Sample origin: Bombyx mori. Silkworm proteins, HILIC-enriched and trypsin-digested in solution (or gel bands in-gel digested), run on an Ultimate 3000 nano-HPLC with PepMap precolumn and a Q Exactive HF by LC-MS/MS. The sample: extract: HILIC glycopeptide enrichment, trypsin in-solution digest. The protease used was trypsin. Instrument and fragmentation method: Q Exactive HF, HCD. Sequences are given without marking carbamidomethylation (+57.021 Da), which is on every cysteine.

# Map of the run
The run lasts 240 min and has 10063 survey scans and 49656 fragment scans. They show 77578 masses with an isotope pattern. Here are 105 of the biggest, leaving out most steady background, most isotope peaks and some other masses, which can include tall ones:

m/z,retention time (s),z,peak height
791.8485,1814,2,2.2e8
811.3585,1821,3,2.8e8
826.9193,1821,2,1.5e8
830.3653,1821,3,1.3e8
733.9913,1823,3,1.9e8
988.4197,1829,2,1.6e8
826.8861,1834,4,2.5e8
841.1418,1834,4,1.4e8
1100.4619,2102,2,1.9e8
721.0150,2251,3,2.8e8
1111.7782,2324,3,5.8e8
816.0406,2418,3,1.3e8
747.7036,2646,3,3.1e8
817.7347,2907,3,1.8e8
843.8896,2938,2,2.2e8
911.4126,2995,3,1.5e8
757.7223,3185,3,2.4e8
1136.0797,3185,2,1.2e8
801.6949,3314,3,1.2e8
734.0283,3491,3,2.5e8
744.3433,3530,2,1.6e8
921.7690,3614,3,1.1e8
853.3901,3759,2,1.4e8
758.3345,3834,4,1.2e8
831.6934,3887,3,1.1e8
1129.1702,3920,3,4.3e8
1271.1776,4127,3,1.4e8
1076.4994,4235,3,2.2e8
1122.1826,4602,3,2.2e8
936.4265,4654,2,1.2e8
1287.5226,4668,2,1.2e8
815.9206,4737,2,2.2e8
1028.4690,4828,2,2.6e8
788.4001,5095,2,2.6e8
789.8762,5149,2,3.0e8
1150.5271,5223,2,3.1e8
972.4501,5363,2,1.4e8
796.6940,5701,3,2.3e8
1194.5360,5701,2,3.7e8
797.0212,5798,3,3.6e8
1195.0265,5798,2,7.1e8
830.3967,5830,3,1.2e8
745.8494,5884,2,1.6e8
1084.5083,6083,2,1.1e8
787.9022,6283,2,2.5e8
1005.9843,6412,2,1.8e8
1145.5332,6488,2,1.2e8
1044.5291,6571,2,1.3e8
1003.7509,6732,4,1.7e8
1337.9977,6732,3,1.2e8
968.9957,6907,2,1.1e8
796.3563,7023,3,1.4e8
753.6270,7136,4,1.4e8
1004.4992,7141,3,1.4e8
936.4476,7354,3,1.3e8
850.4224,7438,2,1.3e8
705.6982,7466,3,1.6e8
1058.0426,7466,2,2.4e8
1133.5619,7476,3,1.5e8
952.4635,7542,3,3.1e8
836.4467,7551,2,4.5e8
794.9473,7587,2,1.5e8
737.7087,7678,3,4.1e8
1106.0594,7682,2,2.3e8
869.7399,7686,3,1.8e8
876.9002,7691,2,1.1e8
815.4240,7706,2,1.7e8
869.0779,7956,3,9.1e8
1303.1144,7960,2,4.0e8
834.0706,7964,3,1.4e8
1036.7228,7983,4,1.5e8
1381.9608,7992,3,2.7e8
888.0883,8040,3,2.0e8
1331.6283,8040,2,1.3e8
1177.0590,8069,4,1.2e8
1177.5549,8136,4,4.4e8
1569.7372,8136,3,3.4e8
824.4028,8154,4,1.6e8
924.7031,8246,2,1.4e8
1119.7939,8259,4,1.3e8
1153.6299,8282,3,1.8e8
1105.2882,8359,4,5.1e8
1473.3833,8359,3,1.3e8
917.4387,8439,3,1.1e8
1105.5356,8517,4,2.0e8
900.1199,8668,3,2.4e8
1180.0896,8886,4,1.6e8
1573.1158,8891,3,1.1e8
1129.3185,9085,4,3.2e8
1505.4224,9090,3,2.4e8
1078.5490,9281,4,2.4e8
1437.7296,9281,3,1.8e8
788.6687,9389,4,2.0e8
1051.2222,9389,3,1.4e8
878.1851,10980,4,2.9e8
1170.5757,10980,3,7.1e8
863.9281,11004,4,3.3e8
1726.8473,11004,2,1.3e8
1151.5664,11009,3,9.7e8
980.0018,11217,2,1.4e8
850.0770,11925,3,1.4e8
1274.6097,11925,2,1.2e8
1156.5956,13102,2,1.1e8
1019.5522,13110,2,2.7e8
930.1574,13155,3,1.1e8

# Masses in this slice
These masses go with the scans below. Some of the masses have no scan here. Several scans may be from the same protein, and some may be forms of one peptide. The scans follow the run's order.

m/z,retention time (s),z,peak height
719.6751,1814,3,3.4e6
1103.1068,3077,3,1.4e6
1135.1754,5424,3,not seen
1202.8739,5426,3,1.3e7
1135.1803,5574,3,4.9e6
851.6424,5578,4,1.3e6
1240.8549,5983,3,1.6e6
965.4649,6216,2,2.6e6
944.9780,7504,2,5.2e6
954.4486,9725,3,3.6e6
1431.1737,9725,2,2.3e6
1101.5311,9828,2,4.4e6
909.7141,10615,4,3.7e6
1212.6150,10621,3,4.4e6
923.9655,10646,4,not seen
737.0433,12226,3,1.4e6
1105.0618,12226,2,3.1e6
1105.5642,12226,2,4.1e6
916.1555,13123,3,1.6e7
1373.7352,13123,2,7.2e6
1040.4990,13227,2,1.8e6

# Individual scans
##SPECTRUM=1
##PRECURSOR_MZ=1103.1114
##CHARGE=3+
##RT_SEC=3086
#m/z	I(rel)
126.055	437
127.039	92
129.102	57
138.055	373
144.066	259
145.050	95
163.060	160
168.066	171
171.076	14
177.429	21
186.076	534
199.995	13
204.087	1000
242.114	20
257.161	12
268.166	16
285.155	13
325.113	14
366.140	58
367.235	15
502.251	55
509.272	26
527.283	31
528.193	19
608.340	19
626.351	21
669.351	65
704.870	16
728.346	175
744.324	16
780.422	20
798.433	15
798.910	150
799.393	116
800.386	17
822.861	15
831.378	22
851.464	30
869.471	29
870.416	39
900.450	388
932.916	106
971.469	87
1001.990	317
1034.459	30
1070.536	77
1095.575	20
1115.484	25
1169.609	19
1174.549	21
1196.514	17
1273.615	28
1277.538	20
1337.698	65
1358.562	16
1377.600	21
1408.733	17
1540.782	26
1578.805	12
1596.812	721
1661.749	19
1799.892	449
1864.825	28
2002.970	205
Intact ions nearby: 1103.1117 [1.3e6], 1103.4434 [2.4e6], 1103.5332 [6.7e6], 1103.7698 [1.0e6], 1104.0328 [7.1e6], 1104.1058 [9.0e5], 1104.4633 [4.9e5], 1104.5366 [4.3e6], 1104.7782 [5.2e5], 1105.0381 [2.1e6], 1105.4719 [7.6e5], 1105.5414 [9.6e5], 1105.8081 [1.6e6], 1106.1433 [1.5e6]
Annotation: none made
Proposed sequence: unidentified

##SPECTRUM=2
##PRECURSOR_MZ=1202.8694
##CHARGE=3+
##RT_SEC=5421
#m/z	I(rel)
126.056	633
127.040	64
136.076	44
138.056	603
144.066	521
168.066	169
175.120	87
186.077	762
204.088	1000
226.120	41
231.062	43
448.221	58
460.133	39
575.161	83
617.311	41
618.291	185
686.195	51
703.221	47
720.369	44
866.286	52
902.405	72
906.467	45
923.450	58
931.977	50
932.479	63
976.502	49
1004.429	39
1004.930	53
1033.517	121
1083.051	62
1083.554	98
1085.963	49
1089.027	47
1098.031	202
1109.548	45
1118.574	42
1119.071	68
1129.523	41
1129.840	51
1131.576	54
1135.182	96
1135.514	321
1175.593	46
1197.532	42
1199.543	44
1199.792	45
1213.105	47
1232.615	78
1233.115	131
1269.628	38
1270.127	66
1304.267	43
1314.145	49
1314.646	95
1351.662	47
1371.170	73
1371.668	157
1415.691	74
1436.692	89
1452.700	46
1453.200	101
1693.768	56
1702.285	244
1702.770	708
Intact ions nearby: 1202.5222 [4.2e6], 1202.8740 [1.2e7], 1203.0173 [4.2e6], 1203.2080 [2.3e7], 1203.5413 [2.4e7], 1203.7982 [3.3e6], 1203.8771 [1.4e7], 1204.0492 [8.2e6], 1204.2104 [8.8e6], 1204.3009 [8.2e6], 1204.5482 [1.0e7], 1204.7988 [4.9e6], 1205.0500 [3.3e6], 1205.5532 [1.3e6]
Annotation: none made
Proposed sequence: no peptide assigned

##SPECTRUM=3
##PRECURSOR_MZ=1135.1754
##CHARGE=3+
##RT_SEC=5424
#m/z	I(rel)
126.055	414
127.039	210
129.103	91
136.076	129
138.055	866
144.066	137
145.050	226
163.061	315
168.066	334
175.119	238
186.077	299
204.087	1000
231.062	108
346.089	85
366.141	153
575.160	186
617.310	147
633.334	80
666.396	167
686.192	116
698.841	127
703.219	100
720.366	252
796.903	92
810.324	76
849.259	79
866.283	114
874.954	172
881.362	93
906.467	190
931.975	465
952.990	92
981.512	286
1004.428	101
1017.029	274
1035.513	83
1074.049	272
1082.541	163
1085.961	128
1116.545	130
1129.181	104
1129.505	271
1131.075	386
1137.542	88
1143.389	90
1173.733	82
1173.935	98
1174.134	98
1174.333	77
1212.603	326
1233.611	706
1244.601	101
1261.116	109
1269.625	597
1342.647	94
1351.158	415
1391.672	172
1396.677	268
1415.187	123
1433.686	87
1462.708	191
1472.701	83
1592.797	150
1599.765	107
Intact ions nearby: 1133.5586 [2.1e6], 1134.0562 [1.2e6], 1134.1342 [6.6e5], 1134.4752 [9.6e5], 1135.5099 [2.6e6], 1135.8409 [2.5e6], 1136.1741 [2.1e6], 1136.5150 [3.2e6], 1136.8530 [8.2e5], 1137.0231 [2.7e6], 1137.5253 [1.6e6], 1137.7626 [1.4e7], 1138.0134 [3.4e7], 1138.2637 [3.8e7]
Annotation: 1233.61 = y12; 1269.63 = y23²⁺; 931.98 = y17²⁺; 1351.16 = y24²⁺; 1131.08 = y21²⁺; 1212.60 = y22²⁺; 981.51 = y18²⁺; 1017.03 = y19²⁺; 1074.05 = y20²⁺; 1129.51 = p-NH3³⁺; 1396.68 = y13; 720.37 = y7; 175.12 = y1; 906.47 = y9; 575.16 = b5; 874.95 = y16²⁺; 1592.80 = y15; 617.31 = y12²⁺; 136.08 = immonium Y; 1085.96 = b18²⁺; 698.84 = y13²⁺; 1415.19 = y25²⁺; 686.19 = b6-NH3; 866.28 = b7; 1261.12 = y23-NH3²⁺; 231.06 = b2; 1129.18 = p-H2O³⁺; 1004.43 = b17²⁺; 703.22 = b6; 1342.65 = y24-NH3²⁺; 796.90 = y15²⁺; 1143.39 = b9; 346.09 = b3; 1035.51 = y10; 1472.70 = y26²⁺; 633.33 = y6; 849.26 = b7-NH3
Proposed sequence: DDDNDQYNYNNAVNRPVYPTESVSSGSVQR
Match probability: 99%
Source protein: Paralytic peptide (BmPP, Q95YI2)

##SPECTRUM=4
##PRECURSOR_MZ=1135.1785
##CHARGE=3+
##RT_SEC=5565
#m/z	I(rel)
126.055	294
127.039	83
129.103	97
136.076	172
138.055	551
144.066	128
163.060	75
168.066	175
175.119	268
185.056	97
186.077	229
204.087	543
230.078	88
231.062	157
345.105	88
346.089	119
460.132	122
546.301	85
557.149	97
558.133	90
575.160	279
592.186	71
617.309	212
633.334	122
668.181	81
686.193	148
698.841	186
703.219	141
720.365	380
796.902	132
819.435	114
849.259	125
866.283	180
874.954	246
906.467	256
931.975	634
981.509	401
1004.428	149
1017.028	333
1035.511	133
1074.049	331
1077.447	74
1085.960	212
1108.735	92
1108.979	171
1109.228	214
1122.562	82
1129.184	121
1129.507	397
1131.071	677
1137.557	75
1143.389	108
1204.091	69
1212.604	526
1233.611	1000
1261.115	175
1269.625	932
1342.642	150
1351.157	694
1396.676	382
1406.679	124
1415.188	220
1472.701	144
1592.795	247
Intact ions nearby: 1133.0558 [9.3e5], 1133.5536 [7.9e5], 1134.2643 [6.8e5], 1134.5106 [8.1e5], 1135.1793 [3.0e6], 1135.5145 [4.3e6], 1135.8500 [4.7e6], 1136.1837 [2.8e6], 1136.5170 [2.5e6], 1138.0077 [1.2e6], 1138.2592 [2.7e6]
The same precursor as scan 3, but 2 min later. Shared peaks include scan 3's y19²⁺, y20²⁺, y21²⁺, y22²⁺, y23²⁺, y24²⁺, y25²⁺ and y26²⁺.
Annotation: 1233.61 = y12; 1269.63 = y23²⁺; 1351.16 = y24²⁺; 1131.07 = y21²⁺; 931.98 = y17²⁺; 1212.60 = y22²⁺; 981.51 = y18²⁺; 1129.51 = p-NH3³⁺; 1396.68 = y13; 720.37 = y7; 1017.03 = y19²⁺; 1074.05 = y20²⁺; 575.16 = b5; 175.12 = y1; 906.47 = y9; 1592.80 = y15; 874.95 = y16²⁺; 1415.19 = y25²⁺; 1085.96 = b18²⁺; 617.31 = y12²⁺; 698.84 = y13²⁺; 866.28 = b7; 1261.12 = y23-NH3²⁺; 136.08 = immonium Y; 231.06 = b2; 1342.64 = y24-NH3²⁺; 1004.43 = b17²⁺; 686.19 = b6-NH3; 1472.70 = y26²⁺; 703.22 = b6; 1035.51 = y10; 796.90 = y15²⁺; 849.26 = b7-NH3; 1406.68 = y25-NH3²⁺; 460.13 = b4; 633.33 = y6; 1129.18 = p-H2O³⁺; 346.09 = b3; 819.44 = y8; 1143.39 = b9; 557.15 = b5-H2O; 558.13 = b5-NH3; 345.11 = internal DDN; 230.08 = internal DN; 546.30 = y5; 1122.56 = y21-NH3²⁺; 1077.45 = b18-NH3²⁺; 1204.09 = y22-NH3²⁺
Proposed sequence: DDDNDQYNYNNAVNRPVYPTESVSSGSVQR
Match probability: 99%
Source protein: Paralytic peptide (BmPP, Q95YI2)

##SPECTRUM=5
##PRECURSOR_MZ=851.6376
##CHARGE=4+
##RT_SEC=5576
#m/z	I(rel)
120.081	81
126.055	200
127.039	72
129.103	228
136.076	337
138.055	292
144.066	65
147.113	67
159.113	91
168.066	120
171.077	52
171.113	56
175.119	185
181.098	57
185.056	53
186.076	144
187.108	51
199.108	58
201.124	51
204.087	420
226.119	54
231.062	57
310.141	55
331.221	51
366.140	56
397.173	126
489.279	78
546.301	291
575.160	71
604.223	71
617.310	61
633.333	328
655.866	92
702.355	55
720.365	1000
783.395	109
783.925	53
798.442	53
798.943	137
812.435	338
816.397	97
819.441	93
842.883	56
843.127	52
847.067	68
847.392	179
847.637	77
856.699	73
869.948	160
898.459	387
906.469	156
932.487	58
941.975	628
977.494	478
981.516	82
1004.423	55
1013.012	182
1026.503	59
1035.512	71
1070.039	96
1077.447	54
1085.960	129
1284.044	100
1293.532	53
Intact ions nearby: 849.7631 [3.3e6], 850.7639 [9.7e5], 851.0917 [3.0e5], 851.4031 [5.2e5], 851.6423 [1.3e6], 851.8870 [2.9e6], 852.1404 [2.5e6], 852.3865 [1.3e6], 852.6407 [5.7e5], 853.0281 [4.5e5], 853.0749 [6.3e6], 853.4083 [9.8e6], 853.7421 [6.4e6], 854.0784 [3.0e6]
Same neutral mass as scan 4, at another charge and at about the same time. Recurring here: that scan's y5, y6, y7, y8, y9, y10, y12²⁺ and y18²⁺.
Annotation: 720.37 = y7; 136.08 = immonium Y; 633.33 = y6; 546.30 = y5; 175.12 = y1; 906.47 = y9; 1085.96 = b18²⁺; 1284.04 = b22-H2O²⁺; 819.44 = y8; 981.52 = y18²⁺; 489.28 = y4; 575.16 = b5; 1035.51 = y10; 617.31 = y12²⁺; 231.06 = b2; 1004.42 = b17²⁺; 702.36 = y7-H2O; 1077.45 = b18-NH3²⁺
Proposed sequence: DDDNDQYNYNNAVNRPVYPTESVSSGSVQR
Match probability: 90%
Source protein: Paralytic peptide (BmPP, Q95YI2)

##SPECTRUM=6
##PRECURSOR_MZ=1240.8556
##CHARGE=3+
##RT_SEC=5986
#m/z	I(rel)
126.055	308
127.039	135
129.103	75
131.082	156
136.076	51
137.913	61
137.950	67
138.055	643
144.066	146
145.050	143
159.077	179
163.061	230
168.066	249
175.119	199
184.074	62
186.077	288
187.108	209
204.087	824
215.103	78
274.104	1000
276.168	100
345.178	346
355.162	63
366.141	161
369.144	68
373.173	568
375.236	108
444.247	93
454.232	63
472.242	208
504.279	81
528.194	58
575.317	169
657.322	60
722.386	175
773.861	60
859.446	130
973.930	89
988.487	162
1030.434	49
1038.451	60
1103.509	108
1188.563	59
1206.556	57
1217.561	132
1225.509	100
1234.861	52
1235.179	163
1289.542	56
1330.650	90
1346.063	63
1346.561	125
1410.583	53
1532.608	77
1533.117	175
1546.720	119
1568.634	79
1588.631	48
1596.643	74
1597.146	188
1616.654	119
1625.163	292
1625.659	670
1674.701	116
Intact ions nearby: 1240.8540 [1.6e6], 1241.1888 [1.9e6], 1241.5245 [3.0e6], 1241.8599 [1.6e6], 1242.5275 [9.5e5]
Annotation: 274.10 = b3; 1625.66 = y29²⁺ M+1; 373.17 = b4; 345.18 = a4; 1625.16 = y29²⁺; 187.11 = internal DV-CO; 472.24 = b5; 175.12 = y1; 1597.15 = y28²⁺ M+1; 159.08 = b2; 1533.12 = y26²⁺ M+1; 722.39 = y6; 575.32 = y5; 1235.18 = p-NH3³⁺; 988.49 = y8; 131.08 = a2; 1217.56 = y10; 859.45 = y7; 1346.56 = y23²⁺ M+1; 1546.72 = y13; 1616.65 = y29-NH3²⁺; 1674.70 = y30²⁺; 1103.51 = y9; 375.24 = y3; 276.17 = y2; 444.25 = a5; 1330.65 = y11; 973.93 = y17²⁺; 504.28 = y4; 215.10 = internal DV; 1532.61 = y26²⁺; 1596.64 = y28²⁺; 355.16 = b4-H2O; 1346.06 = y23²⁺; 454.23 = b5-H2O; 773.86 = y13²⁺; 1038.45 = y18²⁺; 657.32 = b8; 1410.58 = y24²⁺; 1030.43 = b11
Proposed sequence: SADVVGGADEENQDEEEGNNDSELNDEHFAEVTR
Match probability: 99%
Source protein: Pre-mRNA polyadenylation factor Fip1 domain-containing protein (A0A8R2ANE5)

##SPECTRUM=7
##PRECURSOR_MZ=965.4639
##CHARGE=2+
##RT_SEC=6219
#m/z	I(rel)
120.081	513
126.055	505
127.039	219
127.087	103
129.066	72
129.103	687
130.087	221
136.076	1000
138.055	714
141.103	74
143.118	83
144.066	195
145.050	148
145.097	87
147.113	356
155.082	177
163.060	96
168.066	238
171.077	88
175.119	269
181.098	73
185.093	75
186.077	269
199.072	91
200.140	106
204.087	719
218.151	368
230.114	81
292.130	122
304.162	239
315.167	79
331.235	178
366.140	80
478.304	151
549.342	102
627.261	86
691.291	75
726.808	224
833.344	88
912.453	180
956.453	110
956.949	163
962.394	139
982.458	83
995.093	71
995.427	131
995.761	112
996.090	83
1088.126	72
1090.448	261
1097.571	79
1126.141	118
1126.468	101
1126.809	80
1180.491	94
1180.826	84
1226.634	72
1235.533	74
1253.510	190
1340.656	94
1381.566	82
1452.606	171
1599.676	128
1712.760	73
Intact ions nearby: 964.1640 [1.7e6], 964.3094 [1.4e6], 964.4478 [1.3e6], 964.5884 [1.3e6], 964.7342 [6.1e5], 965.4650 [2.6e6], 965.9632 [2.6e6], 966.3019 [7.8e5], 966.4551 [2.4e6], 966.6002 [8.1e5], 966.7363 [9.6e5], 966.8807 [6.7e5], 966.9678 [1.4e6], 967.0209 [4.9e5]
Annotation: 136.08 = immonium Y; 129.10 = y1-H2O; 120.08 = immonium F; 218.15 = y2; 147.11 = y1; 1090.45 = b10; 726.81 = b13²⁺; 130.09 = y1-NH3; 1253.51 = b11; 331.24 = y3; 1452.61 = b13; 956.95 = p-NH3²⁺; 478.30 = y4; 962.39 = b9; 1599.68 = b14; 292.13 = internal QY; 956.45 = p-H2O²⁺; 200.14 = y2-H2O; 549.34 = y5; 1340.66 = y11; 833.34 = b8; 627.26 = b11²⁺; 1381.57 = b12; 1097.57 = y9; 315.17 = b3; 691.29 = b12²⁺; 1712.76 = b15
Proposed sequence: KGEGSMNEEQYQAFLAK
Match probability: 99%
Source protein: Short-chain dehydrogenease/reductase 2 (692845, Q2F651)

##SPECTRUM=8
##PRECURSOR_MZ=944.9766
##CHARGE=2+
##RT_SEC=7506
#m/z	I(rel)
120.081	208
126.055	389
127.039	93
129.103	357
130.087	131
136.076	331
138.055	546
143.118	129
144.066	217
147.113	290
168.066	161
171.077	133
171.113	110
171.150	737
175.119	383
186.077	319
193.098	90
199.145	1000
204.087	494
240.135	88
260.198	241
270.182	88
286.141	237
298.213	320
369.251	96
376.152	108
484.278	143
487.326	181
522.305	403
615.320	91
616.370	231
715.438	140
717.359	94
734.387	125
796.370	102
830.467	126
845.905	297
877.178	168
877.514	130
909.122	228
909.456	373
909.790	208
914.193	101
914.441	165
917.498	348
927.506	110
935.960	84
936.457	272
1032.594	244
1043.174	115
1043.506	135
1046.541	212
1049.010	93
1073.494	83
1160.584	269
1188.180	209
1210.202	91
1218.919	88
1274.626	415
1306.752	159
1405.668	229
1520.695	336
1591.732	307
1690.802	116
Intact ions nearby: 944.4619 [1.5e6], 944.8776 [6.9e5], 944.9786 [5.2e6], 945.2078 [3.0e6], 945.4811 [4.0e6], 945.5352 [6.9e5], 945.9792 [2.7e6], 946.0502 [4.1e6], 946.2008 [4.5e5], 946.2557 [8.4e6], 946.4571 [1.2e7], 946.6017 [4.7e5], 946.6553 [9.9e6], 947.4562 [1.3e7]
Annotation: 199.15 = b2; 171.15 = a2; 1274.63 = y11; 129.10 = y1-H2O; 917.50 = y8; 1520.70 = y13; 298.21 = b3; 1591.73 = y14; 845.91 = y15²⁺; 147.11 = y1; 936.46 = p-NH3²⁺; 1160.58 = y10; 260.20 = y2; 286.14 = internal VAD; 616.37 = y5; 1405.67 = y12; 1046.54 = y9; 487.33 = y4; 484.28 = b5; 715.44 = y6; 130.09 = y1-NH3; 143.12 = internal VA-CO; 830.47 = y7; 1690.80 = y15; 171.11 = internal VA; 796.37 = y14²⁺; 369.25 = b4; 615.32 = b6; 270.18 = internal VVA; 935.96 = p-H2O²⁺
Proposed sequence: VVVADMNNESDVENIIK
Match probability: 99%
Source protein: Short-chain dehydrogenease/reductase 2 (692845, Q2F651)

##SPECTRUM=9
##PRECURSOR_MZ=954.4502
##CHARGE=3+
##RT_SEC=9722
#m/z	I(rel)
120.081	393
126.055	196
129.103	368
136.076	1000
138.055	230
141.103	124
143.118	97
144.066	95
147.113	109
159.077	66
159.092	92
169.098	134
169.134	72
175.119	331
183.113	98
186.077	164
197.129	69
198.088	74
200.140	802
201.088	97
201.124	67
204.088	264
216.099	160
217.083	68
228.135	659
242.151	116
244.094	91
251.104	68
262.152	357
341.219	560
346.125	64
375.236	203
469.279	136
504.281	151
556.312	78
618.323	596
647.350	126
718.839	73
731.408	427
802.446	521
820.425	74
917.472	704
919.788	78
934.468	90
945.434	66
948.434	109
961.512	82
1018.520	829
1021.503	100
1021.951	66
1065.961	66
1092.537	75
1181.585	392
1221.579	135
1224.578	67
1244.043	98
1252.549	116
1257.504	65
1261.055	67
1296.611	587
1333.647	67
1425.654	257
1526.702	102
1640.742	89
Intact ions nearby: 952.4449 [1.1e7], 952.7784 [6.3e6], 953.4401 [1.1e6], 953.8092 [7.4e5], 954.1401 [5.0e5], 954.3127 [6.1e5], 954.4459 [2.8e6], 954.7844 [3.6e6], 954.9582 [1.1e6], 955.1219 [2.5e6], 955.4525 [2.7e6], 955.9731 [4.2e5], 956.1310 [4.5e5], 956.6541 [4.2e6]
Annotation: 136.08 = immonium Y; 1018.52 = y9; 200.14 = a2; 917.47 = y8; 228.14 = b2; 618.32 = y5; 1296.61 = y11; 341.22 = b3; 802.45 = y7; 731.41 = y6; 1181.59 = y10; 262.15 = y2; 175.12 = y1; 1425.65 = y12; 375.24 = y3; 216.10 = internal QS; 504.28 = y4; 469.28 = b4; 1221.58 = b11; 1252.55 = y22-NH3²⁺; 242.15 = internal IQ; 948.43 = p-H2O³⁺; 1526.70 = y13; 1021.50 = b9; 183.11 = internal LS-H2O; 201.09 = internal AE; 244.09 = internal EN; 934.47 = b8; 1640.74 = y14; 556.31 = b5; 1092.54 = b10; 820.43 = b7; 198.09 = internal QS-H2O; 217.08 = internal TD; 201.12 = internal LS; 1261.06 = y22²⁺; 159.08 = internal SA; 346.13 = internal TED
Proposed sequence: NLIQSTYNSAENTEDYTDALNELSR
Match probability: 99%
Source protein: BRO1 domain-containing protein (A0A8R1WH06)

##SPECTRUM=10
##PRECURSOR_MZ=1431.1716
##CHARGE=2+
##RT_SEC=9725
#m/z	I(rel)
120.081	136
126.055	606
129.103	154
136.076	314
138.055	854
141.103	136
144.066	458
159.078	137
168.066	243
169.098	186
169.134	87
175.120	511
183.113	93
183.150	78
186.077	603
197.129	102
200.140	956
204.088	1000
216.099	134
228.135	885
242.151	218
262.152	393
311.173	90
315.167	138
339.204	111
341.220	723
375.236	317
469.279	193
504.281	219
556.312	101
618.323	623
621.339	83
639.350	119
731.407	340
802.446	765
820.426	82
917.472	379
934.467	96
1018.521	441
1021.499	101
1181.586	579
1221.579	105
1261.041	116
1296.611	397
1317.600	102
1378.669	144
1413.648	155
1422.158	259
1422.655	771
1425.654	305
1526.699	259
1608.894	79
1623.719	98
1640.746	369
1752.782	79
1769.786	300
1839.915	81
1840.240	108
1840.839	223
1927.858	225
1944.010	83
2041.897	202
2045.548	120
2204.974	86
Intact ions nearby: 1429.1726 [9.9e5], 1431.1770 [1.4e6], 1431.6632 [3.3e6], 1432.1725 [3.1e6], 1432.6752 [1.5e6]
The same neutral mass as scan 9, in a different charge state and at about the same time. Recurring here: scan 9's y7, y8, y9, y10, y11, y12, y13 and y14.
Annotation: 200.14 = a2; 228.14 = b2; 1422.66 = p-NH3²⁺; 802.45 = y7; 341.22 = b3; 618.32 = y5; 1181.59 = y10; 175.12 = y1; 1018.52 = y9; 1296.61 = y11; 262.15 = y2; 917.47 = y8; 1640.75 = y14; 731.41 = y6; 375.24 = y3; 136.08 = immonium Y; 1425.65 = y12; 1769.79 = y15; 1422.16 = p-H2O²⁺; 1526.70 = y13; 1927.86 = y17; 1840.84 = y16; 504.28 = y4; 242.15 = internal IQ; 2041.90 = y18; 469.28 = b4; 159.08 = internal SA; 216.10 = internal QS; 639.35 = b6-H2O; 1221.58 = b11; 1317.60 = y23²⁺; 1021.50 = b9; 556.31 = b5; 1623.72 = y14-NH3; 934.47 = b8; 2204.97 = y19; 820.43 = b7
Proposed sequence: NLIQSTYNSAENTEDYTDALNELSR
Match probability: 99%
Source protein: BRO1 domain-containing protein (A0A8R1WH06)

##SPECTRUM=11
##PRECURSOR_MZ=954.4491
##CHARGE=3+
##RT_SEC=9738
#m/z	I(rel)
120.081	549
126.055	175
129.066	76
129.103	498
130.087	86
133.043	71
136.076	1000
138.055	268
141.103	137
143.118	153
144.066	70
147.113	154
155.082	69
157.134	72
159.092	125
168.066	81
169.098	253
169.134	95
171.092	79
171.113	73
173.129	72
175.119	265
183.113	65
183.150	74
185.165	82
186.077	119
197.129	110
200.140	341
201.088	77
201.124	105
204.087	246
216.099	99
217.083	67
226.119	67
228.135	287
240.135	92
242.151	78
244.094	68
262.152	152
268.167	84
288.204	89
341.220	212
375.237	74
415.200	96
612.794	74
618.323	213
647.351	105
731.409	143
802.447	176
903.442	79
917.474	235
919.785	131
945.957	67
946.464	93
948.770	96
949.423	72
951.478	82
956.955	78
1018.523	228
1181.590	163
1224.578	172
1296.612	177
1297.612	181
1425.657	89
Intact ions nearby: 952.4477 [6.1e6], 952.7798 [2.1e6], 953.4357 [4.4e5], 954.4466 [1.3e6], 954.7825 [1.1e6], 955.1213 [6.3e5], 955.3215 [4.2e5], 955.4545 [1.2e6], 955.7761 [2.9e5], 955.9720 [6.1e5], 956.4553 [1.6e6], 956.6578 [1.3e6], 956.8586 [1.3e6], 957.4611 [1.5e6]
The same neutral mass as scan 10, at another charge and at about the same time. Recurring here: that scan's y5, y6, y7, y8, y9, y10, y11 and y12.
Annotation: 136.08 = immonium Y; 200.14 = a2; 228.14 = b2; 175.12 = y1; 917.47 = y8; 1018.52 = y9; 618.32 = y5; 341.22 = b3; 1297.61 = y11 M+1; 1296.61 = y11; 802.45 = y7; 1181.59 = y10; 262.15 = y2; 731.41 = y6; 948.77 = p-NH3³⁺; 1425.66 = y12; 375.24 = y3
Proposed sequence: NLIQSTYNSAENTEDYTDALNELSR
Match probability: 99%
Source protein: BRO1 domain-containing protein (A0A8R1WH06)

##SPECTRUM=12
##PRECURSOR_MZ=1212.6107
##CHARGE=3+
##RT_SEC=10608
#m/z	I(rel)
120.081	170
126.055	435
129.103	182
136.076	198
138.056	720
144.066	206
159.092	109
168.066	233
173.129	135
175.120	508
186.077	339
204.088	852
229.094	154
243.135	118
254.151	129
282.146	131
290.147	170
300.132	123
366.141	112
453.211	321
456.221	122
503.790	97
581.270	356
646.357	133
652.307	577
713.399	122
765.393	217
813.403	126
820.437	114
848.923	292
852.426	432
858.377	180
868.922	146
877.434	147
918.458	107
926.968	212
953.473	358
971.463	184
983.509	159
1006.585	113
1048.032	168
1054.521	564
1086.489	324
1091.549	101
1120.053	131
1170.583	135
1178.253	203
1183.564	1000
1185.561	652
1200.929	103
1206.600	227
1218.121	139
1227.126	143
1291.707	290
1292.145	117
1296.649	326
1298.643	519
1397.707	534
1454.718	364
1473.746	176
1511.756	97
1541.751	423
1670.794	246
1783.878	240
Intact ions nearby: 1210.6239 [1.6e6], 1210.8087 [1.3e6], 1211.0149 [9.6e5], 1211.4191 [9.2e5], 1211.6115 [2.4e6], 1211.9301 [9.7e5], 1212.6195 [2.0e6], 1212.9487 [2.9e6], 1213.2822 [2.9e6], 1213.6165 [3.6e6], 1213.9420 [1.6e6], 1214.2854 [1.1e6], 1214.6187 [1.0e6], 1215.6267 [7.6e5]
Annotation: 1183.56 = y10; 1185.56 = b10; 652.31 = y5; 1054.52 = y9; 1397.71 = b12; 1298.64 = b11; 175.12 = y1; 852.43 = y7; 1541.75 = y14; 1454.72 = y13; 953.47 = y8; 581.27 = y4; 1296.65 = y11; 1086.49 = b9; 453.21 = y3; 848.92 = b15²⁺; 1670.79 = y15; 1783.88 = y16; 1206.60 = p-H2O³⁺; 765.39 = y6; 926.97 = b17²⁺; 136.08 = immonium Y; 971.46 = b8; 858.38 = b7; 290.15 = y2; 1048.03 = b19²⁺; 983.51 = b18²⁺; 229.09 = internal NN; 877.43 = b16²⁺; 868.92 = b16-NH3²⁺; 1227.13 = b23²⁺; 1218.12 = b23-H2O²⁺; 173.13 = a2; 1170.58 = b22²⁺; 1120.05 = b21²⁺; 813.40 = b14²⁺; 300.13 = internal NNA; 243.14 = internal LE; 918.46 = b17-NH3²⁺; 1091.55 = b20²⁺; 1511.76 = b13
Proposed sequence: TVDNYHQLDVLVNNAGVLESGTIETTSLAQYDR
Match probability: 99%
Source protein: Short-chain dehydrogenease/reductase 2 (692845, Q2F651)

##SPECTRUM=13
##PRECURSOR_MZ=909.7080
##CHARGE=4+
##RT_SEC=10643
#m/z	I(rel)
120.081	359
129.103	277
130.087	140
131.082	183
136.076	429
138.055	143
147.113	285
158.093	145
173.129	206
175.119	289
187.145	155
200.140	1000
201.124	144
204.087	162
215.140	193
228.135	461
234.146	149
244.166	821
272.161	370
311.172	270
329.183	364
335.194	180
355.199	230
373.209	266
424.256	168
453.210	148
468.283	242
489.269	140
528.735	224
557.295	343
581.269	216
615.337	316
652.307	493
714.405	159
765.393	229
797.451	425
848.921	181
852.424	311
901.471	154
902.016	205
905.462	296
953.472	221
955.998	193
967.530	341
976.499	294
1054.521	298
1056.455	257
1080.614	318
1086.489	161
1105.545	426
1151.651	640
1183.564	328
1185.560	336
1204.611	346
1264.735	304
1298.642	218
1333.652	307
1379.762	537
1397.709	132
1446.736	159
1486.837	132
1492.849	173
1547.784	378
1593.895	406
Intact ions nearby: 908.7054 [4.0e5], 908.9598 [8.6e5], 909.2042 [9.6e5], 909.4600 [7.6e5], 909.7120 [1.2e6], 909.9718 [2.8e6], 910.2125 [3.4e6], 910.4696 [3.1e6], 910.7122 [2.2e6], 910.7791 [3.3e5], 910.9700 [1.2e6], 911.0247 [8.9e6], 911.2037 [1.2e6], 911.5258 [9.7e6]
Same neutral mass as scan 12, at another charge. The peaks in common include that scan's y3, y4, y5, y6, y7, y8, y9 and y10.
Annotation: 652.31 = y5; 228.14 = internal AGV; 136.08 = immonium Y; 272.16 = internal GTI; 1185.56 = b10; 1183.56 = y10; 852.42 = y7; 1333.65 = b25-NH3²⁺; 1054.52 = y9; 175.12 = y1; 373.21 = internal TSLA; 765.39 = y6; 953.47 = y8; 1298.64 = b11; 581.27 = y4; 173.13 = a2; 848.92 = b15²⁺; 1086.49 = b9; 453.21 = y3; 158.09 = y1-NH3; 201.12 = b2; 1397.71 = b12
Proposed sequence: TVDNYHQLDVLVNNAGVLESGTIETTSLAQYDR
Match probability: 90%
Source protein: Short-chain dehydrogenease/reductase 2 (692845, Q2F651)

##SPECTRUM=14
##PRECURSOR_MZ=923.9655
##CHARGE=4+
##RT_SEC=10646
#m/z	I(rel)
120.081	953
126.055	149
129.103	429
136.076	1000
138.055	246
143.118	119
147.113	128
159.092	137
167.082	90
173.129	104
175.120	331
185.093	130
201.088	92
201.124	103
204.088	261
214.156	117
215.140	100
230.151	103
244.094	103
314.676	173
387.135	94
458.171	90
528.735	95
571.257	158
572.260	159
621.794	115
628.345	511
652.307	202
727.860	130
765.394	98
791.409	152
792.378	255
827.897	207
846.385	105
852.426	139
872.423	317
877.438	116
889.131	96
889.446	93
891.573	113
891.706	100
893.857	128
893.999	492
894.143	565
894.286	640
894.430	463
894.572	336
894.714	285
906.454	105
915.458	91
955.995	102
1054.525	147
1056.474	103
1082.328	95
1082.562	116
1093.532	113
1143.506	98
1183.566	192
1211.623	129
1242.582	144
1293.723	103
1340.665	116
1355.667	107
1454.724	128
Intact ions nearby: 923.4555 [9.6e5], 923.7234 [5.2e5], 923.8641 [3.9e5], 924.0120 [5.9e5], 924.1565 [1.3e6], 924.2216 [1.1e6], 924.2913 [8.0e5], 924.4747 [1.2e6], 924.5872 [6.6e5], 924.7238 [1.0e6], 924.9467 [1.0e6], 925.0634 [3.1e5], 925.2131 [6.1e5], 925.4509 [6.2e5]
Annotation: none made
Proposed sequence: no confident match

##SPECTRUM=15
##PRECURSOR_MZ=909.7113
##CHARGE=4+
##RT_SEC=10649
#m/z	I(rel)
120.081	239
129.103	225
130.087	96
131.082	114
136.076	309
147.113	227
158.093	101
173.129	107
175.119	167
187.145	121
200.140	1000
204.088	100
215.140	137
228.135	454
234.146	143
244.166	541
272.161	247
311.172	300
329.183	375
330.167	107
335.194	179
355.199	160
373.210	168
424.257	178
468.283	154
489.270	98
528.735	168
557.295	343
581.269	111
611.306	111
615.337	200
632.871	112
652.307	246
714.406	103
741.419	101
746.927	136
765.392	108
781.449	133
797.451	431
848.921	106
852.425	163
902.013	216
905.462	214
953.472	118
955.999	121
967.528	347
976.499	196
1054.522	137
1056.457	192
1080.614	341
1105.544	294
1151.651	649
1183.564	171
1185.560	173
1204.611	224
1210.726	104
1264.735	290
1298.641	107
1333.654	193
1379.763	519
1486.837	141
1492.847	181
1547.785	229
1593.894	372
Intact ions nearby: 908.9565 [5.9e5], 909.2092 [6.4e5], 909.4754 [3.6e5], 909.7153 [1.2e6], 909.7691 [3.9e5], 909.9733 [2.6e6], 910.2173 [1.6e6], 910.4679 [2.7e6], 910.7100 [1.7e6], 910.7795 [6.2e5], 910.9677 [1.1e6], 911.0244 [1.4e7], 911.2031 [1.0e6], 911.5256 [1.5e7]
The same neutral mass as scan 12, in a different charge state. Recurring here: that scan's y1, y4, y5, y6, y7, y8, y9 and y10.
Annotation: 136.08 = immonium Y; 652.31 = y5; 1333.65 = b25-NH3²⁺; 1185.56 = b10; 1183.56 = y10; 175.12 = y1; 852.43 = y7; 1054.52 = y9; 953.47 = y8; 581.27 = y4; 765.39 = y6; 173.13 = a2; 1298.64 = b11; 848.92 = b15²⁺; 158.09 = y1-NH3
Proposed sequence: TVDNYHQLDVLVNNAGVLESGTIETTSLAQYDR
Match probability: 90%
Source protein: Short-chain dehydrogenease/reductase 2 (692845, Q2F651)

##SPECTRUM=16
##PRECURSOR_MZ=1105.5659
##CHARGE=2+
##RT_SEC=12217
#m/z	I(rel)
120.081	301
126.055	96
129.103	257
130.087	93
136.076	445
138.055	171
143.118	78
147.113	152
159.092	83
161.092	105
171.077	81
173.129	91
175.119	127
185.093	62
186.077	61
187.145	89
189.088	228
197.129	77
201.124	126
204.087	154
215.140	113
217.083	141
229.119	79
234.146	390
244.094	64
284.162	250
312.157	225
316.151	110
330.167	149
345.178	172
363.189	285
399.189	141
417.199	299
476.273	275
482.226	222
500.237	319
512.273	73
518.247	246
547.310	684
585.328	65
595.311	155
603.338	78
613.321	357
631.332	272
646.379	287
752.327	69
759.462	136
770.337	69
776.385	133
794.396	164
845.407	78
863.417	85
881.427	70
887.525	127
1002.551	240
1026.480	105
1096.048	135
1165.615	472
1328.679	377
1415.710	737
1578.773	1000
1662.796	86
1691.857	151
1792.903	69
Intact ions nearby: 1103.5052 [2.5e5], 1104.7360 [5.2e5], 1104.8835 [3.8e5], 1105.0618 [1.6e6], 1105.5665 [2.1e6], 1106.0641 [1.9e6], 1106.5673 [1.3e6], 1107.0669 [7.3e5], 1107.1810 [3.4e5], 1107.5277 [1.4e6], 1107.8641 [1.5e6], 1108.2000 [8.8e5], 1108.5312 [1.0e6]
Annotation: 1578.77 = y13; 1415.71 = y12; 547.31 = y5; 1165.62 = y10; 136.08 = immonium Y; 234.15 = y2; 1328.68 = y11; 613.32 = b6-H2O; 500.24 = b5-H2O; 417.20 = b4; 646.38 = y6; 363.19 = y3; 476.27 = y4; 631.33 = b6; 129.10 = y1-H2O; 284.16 = b3-H2O; 518.25 = b5; 1002.55 = y9; 189.09 = b2; 312.16 = internal LDT-H2O; 345.18 = y3-H2O; 794.40 = b7; 147.11 = y1; 1691.86 = y14; 330.17 = internal LDT; 217.08 = internal DT; 399.19 = b4-H2O; 759.46 = y7; 1096.05 = p-H2O²⁺; 776.39 = b7-H2O; 887.53 = y8; 201.12 = internal SL; 215.14 = internal TI; 316.15 = internal SLD; 1026.48 = b9-H2O; 161.09 = a2; 130.09 = y1-NH3; 173.13 = internal SL-CO; 187.15 = internal TI-CO; 1662.80 = b14; 863.42 = b8-H2O; 171.08 = b2-H2O; 229.12 = internal LD; 603.34 = a6; 197.13 = internal TI-H2O; 881.43 = b8; 1792.90 = y15; 244.09 = internal DQ
Proposed sequence: TSLDTIYSYYDQLVALESK at M+1
Match probability: 99%
Source protein: BRO1 domain-containing protein (A0A8R1WH06)

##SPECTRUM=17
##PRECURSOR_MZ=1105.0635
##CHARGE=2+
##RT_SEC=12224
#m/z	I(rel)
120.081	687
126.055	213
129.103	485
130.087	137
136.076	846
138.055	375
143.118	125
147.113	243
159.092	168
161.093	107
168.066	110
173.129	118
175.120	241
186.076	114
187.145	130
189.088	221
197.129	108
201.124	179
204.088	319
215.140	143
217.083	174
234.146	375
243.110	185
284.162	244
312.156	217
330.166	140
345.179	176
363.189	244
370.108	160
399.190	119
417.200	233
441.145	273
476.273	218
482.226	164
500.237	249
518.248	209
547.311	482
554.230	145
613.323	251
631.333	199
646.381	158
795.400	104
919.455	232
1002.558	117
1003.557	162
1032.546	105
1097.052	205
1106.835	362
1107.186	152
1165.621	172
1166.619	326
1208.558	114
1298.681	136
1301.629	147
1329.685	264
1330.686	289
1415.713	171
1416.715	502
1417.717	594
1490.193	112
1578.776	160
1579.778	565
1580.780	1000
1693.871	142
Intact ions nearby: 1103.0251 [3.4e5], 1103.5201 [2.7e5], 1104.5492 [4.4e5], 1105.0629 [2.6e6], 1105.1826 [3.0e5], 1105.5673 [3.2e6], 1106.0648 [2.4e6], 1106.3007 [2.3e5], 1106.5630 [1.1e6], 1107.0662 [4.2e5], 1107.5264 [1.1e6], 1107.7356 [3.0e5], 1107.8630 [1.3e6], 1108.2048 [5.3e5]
Annotation: 136.08 = immonium Y; 129.10 = y1-H2O; 547.31 = y5; 234.15 = y2; 613.32 = b6-H2O; 500.24 = b5-H2O; 284.16 = b3-H2O; 363.19 = y3; 147.11 = y1; 417.20 = b4; 189.09 = b2; 476.27 = y4; 312.16 = internal LDT-H2O; 518.25 = b5; 631.33 = b6; 345.18 = y3-H2O; 1165.62 = y10; 1415.71 = y12; 1578.78 = y13; 646.38 = y6; 330.17 = internal LDT; 130.09 = y1-NH3; 399.19 = b4-H2O; 1002.56 = y9; 161.09 = a2
Proposed sequence: TSLDTIYSYYDQLVALESK
Match probability: 99%
Source protein: BRO1 domain-containing protein (A0A8R1WH06)

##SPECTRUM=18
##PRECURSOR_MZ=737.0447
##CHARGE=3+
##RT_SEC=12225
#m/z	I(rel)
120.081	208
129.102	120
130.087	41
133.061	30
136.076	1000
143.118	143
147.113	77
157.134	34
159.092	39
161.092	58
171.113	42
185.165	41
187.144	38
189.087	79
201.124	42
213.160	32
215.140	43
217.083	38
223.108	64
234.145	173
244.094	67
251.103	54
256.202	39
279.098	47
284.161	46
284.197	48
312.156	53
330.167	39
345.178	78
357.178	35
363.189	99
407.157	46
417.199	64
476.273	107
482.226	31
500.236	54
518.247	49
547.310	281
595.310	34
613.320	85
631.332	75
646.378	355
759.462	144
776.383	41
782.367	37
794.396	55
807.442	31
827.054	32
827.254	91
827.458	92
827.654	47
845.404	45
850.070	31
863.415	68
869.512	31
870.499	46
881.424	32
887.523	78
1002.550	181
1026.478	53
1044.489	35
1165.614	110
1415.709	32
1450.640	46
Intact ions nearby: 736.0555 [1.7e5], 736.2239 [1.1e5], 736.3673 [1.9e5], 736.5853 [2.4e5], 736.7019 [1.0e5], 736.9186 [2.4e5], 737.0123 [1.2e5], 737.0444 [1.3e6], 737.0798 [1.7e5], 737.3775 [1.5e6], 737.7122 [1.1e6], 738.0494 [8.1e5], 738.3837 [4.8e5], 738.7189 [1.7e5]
The same neutral mass as scan 17, in a different charge state and at about the same time. Shared peaks include that scan's y2, y3, y4, y5, y6, y9, y10 and y12.
Annotation: 136.08 = immonium Y; 646.38 = y6; 547.31 = y5; 1002.55 = y9; 234.15 = y2; 759.46 = y7; 143.12 = internal VA-CO; 129.10 = y1-H2O; 1165.61 = y10; 476.27 = y4; 363.19 = y3; 613.32 = b6-H2O; 189.09 = b2; 887.52 = y8; 345.18 = y3-H2O; 147.11 = y1; 631.33 = b6; 863.42 = b8-H2O; 244.09 = internal DQ; 417.20 = b4; 223.11 = internal YS-CO; 161.09 = a2; 794.40 = b7; 251.10 = internal YS; 500.24 = b5-H2O; 312.16 = internal LDT-H2O; 1026.48 = b9-H2O; 518.25 = b5; 284.20 = internal LVA; 279.10 = internal YD; 870.50 = y8-NH3; 407.16 = internal YDQ; 284.16 = b3-H2O; 1450.64 = b12; 215.14 = internal TI; 201.12 = internal SL; 171.11 = internal VA; 776.38 = b7-H2O; 185.17 = internal LV-CO; 130.09 = y1-NH3; 330.17 = internal LDT; 187.14 = internal TI-CO; 217.08 = internal DT; 357.18 = internal DQL; 1044.49 = b9; 213.16 = internal LV; 881.42 = b8; 1415.71 = y12; 869.51 = y8-H2O
Proposed sequence: TSLDTIYSYYDQLVALESK
Match probability: 99%
Source protein: BRO1 domain-containing protein (A0A8R1WH06)

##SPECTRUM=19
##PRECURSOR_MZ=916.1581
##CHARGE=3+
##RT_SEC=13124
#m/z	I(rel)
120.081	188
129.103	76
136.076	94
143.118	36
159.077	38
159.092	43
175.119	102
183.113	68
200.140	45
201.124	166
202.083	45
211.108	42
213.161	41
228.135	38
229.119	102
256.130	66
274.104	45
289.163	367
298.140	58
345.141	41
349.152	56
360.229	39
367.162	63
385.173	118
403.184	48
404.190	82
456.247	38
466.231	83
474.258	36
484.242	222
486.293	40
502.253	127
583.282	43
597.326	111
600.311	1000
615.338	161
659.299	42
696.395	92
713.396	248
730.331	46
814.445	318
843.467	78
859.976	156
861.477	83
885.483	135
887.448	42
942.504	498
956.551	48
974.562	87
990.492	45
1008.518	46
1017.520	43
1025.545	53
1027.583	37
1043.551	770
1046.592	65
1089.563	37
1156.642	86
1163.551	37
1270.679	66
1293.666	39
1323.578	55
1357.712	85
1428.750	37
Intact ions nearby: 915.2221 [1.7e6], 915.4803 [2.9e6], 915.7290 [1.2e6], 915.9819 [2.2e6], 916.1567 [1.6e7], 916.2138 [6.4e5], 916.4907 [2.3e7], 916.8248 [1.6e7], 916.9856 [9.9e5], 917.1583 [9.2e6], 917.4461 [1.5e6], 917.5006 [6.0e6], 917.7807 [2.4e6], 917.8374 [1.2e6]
Annotation: 600.31 = y6; 1043.55 = y11; 942.50 = y10; 289.16 = y3; 814.45 = y8; 713.40 = y7; 484.24 = b5-H2O; 120.08 = immonium F; 201.12 = a2; 615.34 = b6; 885.48 = y9; 502.25 = b5; 385.17 = b4-H2O; 597.33 = b6-H2O; 175.12 = y1; 229.12 = b2; 696.40 = b7-H2O; 974.56 = b9; 1156.64 = y12; 1357.71 = y14; 861.48 = b8; 404.19 = y4; 843.47 = b8-H2O; 1270.68 = y13; 298.14 = b3-H2O; 1025.55 = y11-H2O; 956.55 = b9-H2O; 403.18 = b4; 274.10 = internal ASD; 202.08 = internal SN; 200.14 = internal NI-CO; 583.28 = y6-NH3; 211.11 = b2-H2O; 213.16 = internal VI; 345.14 = internal ASDA; 360.23 = internal IVF; 228.14 = internal NI; 159.08 = internal AS; 1027.58 = b10-H2O; 1428.75 = y15; 474.26 = a5
Proposed sequence: EVSSVIVFLASDAASNITGATLPVDGGR
Match probability: 99%
Source protein: Short-chain dehydrogenease/reductase 2 (692845, Q2F651)

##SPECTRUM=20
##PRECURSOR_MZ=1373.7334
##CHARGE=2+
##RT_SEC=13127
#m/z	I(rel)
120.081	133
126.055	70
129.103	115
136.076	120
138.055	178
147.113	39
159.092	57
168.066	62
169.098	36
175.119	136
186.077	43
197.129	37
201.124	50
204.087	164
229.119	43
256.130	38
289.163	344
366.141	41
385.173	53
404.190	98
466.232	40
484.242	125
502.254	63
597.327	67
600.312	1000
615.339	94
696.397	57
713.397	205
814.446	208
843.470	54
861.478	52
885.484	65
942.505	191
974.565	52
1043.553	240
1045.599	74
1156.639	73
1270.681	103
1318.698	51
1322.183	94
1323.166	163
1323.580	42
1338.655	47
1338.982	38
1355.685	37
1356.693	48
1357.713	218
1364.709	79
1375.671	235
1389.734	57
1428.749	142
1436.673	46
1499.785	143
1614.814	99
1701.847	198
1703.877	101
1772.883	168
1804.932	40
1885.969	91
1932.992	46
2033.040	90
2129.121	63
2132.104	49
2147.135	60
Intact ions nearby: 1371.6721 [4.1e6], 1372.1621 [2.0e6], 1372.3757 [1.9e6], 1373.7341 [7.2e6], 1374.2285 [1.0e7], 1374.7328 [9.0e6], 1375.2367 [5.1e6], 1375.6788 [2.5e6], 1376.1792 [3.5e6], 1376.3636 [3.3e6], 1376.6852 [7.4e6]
The same neutral mass as scan 19, at another charge and at about the same time. Recurring here: scan 19's y8, y9, y10, y11, y12, y13, y14 and y15.
Annotation: 600.31 = y6; 289.16 = y3; 1043.55 = y11; 1357.71 = y14; 814.45 = y8; 713.40 = y7; 1701.85 = y18; 942.51 = y10; 1772.88 = y19; 1499.79 = y16; 1428.75 = y15; 175.12 = y1; 120.08 = immonium F; 484.24 = b5-H2O; 1270.68 = y13; 1614.81 = y17; 404.19 = y4; 615.34 = b6; 1885.97 = y20; 2033.04 = y21; 1364.71 = p-H2O²⁺; 1045.60 = b10; 1156.64 = y12; 597.33 = b6-H2O; 885.48 = y9; 2129.12 = b22-H2O; 502.25 = b5; 2147.14 = b22; 1389.73 = b14; 696.40 = b7-H2O; 843.47 = b8-H2O; 385.17 = b4-H2O; 974.57 = b9; 861.48 = b8; 1318.70 = b13; 201.12 = a2; 2132.10 = y22; 1932.99 = b20; 229.12 = b2; 1804.93 = b18; 197.13 = internal PV
Proposed sequence: EVSSVIVFLASDAASNITGATLPVDGGR
Match probability: 99%
Source protein: Short-chain dehydrogenease/reductase 2 (692845, Q2F651)

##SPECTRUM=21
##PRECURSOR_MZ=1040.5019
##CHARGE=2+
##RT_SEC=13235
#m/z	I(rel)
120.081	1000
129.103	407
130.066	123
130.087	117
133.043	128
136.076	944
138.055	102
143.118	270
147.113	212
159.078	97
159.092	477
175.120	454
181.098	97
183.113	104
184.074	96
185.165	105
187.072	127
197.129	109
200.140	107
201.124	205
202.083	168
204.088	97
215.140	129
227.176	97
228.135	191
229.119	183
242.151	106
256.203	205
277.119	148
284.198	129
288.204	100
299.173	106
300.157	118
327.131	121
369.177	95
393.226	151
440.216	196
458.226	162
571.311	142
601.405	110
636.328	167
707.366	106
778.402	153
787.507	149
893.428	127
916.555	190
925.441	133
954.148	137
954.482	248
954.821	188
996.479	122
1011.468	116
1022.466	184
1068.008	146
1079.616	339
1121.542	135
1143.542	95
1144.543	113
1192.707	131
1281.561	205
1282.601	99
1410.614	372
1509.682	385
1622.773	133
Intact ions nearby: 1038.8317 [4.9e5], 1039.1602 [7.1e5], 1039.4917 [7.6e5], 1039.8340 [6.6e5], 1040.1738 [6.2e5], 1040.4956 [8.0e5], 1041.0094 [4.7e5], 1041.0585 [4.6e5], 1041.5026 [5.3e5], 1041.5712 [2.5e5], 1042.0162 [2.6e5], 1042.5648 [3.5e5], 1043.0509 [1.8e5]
Annotation: 120.08 = immonium F; 159.09 = immonium W; 175.12 = y1; 1509.68 = y13; 1410.61 = y12; 201.12 = internal LS; 1281.56 = y11; 440.22 = b5-H2O; 1022.47 = y9; 229.12 = internal VE; 636.33 = y5; 458.23 = b5; 778.40 = y7; 393.23 = y3; 571.31 = b6; 1121.54 = y10; 1622.77 = y14; 284.20 = internal AIV; 133.04 = immonium C(cam); 893.43 = y8; 187.07 = b2; 300.16 = b3; 707.37 = y6; 183.11 = internal LS-H2O; 159.08 = a2; 369.18 = b4-H2O
Proposed sequence: DALSAIVECVEDAAGWFAR
Match probability: 99%
Source protein: Annexin (778459, Q2F5T7)

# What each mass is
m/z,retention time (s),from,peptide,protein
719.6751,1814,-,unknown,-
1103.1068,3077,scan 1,unknown,-
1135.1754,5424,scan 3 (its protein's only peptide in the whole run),DDDNDQYNYNNAVNRPVYPTESVSSGSVQR,BmPP (rests on one peptide)
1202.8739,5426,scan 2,unknown,-
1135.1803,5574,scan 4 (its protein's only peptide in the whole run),DDDNDQYNYNNAVNRPVYPTESVSSGSVQR,BmPP (rests on one peptide)
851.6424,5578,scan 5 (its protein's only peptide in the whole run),DDDNDQYNYNNAVNRPVYPTESVSSGSVQR,BmPP (rests on one peptide)
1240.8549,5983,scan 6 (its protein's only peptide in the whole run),SADVVGGADEENQDEEEGNNDSELNDEHFAEVTR,Pre-mRNA polyadenylation factor Fip1 domain-containing protein (A0A8R2ANE5) (rests on one peptide)
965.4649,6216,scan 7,KGEGSMNEEQYQAFLAK,Short-chain dehydrogenease/reductase 2 (Q2F651)
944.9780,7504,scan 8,VVVADMNNESDVENIIK,Short-chain dehydrogenease/reductase 2 (Q2F651)
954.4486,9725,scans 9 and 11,NLIQSTYNSAENTEDYTDALNELSR,BRO1 domain-containing protein (A0A8R1WH06)
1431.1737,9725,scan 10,NLIQSTYNSAENTEDYTDALNELSR,BRO1 domain-containing protein (A0A8R1WH06)
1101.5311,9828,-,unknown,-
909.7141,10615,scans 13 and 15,TVDNYHQLDVLVNNAGVLESGTIETTSLAQYDR,Short-chain dehydrogenease/reductase 2 (Q2F651)
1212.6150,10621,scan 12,TVDNYHQLDVLVNNAGVLESGTIETTSLAQYDR,Short-chain dehydrogenease/reductase 2 (Q2F651)
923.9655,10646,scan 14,unknown,-
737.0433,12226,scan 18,TSLDTIYSYYDQLVALESK,BRO1 domain-containing protein (A0A8R1WH06)
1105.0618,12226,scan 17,TSLDTIYSYYDQLVALESK,BRO1 domain-containing protein (A0A8R1WH06)
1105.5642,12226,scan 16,TSLDTIYSYYDQLVALESK at M+1,BRO1 domain-containing protein (A0A8R1WH06)
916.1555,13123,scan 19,EVSSVIVFLASDAASNITGATLPVDGGR,Short-chain dehydrogenease/reductase 2 (Q2F651)
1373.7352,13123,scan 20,EVSSVIVFLASDAASNITGATLPVDGGR,Short-chain dehydrogenease/reductase 2 (Q2F651)
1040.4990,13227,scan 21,DALSAIVECVEDAAGWFAR,Annexin (Q2F5T7)

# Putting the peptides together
- Scans 7, 8, 12, 13, 15, 19 and 20: 4 peptides of Short-chain dehydrogenease/reductase 2 (692845, Q2F651). These scans cover residues 60-76, 78-110, 195-211 and 226-253 of its 259 residues.
- Scans 9, 10, 11, 16, 17 and 18: 2 peptides of BRO1 domain-containing protein (A0A8R1WH06). These scans cover residues 23-47 and 60-78 of its 825 residues.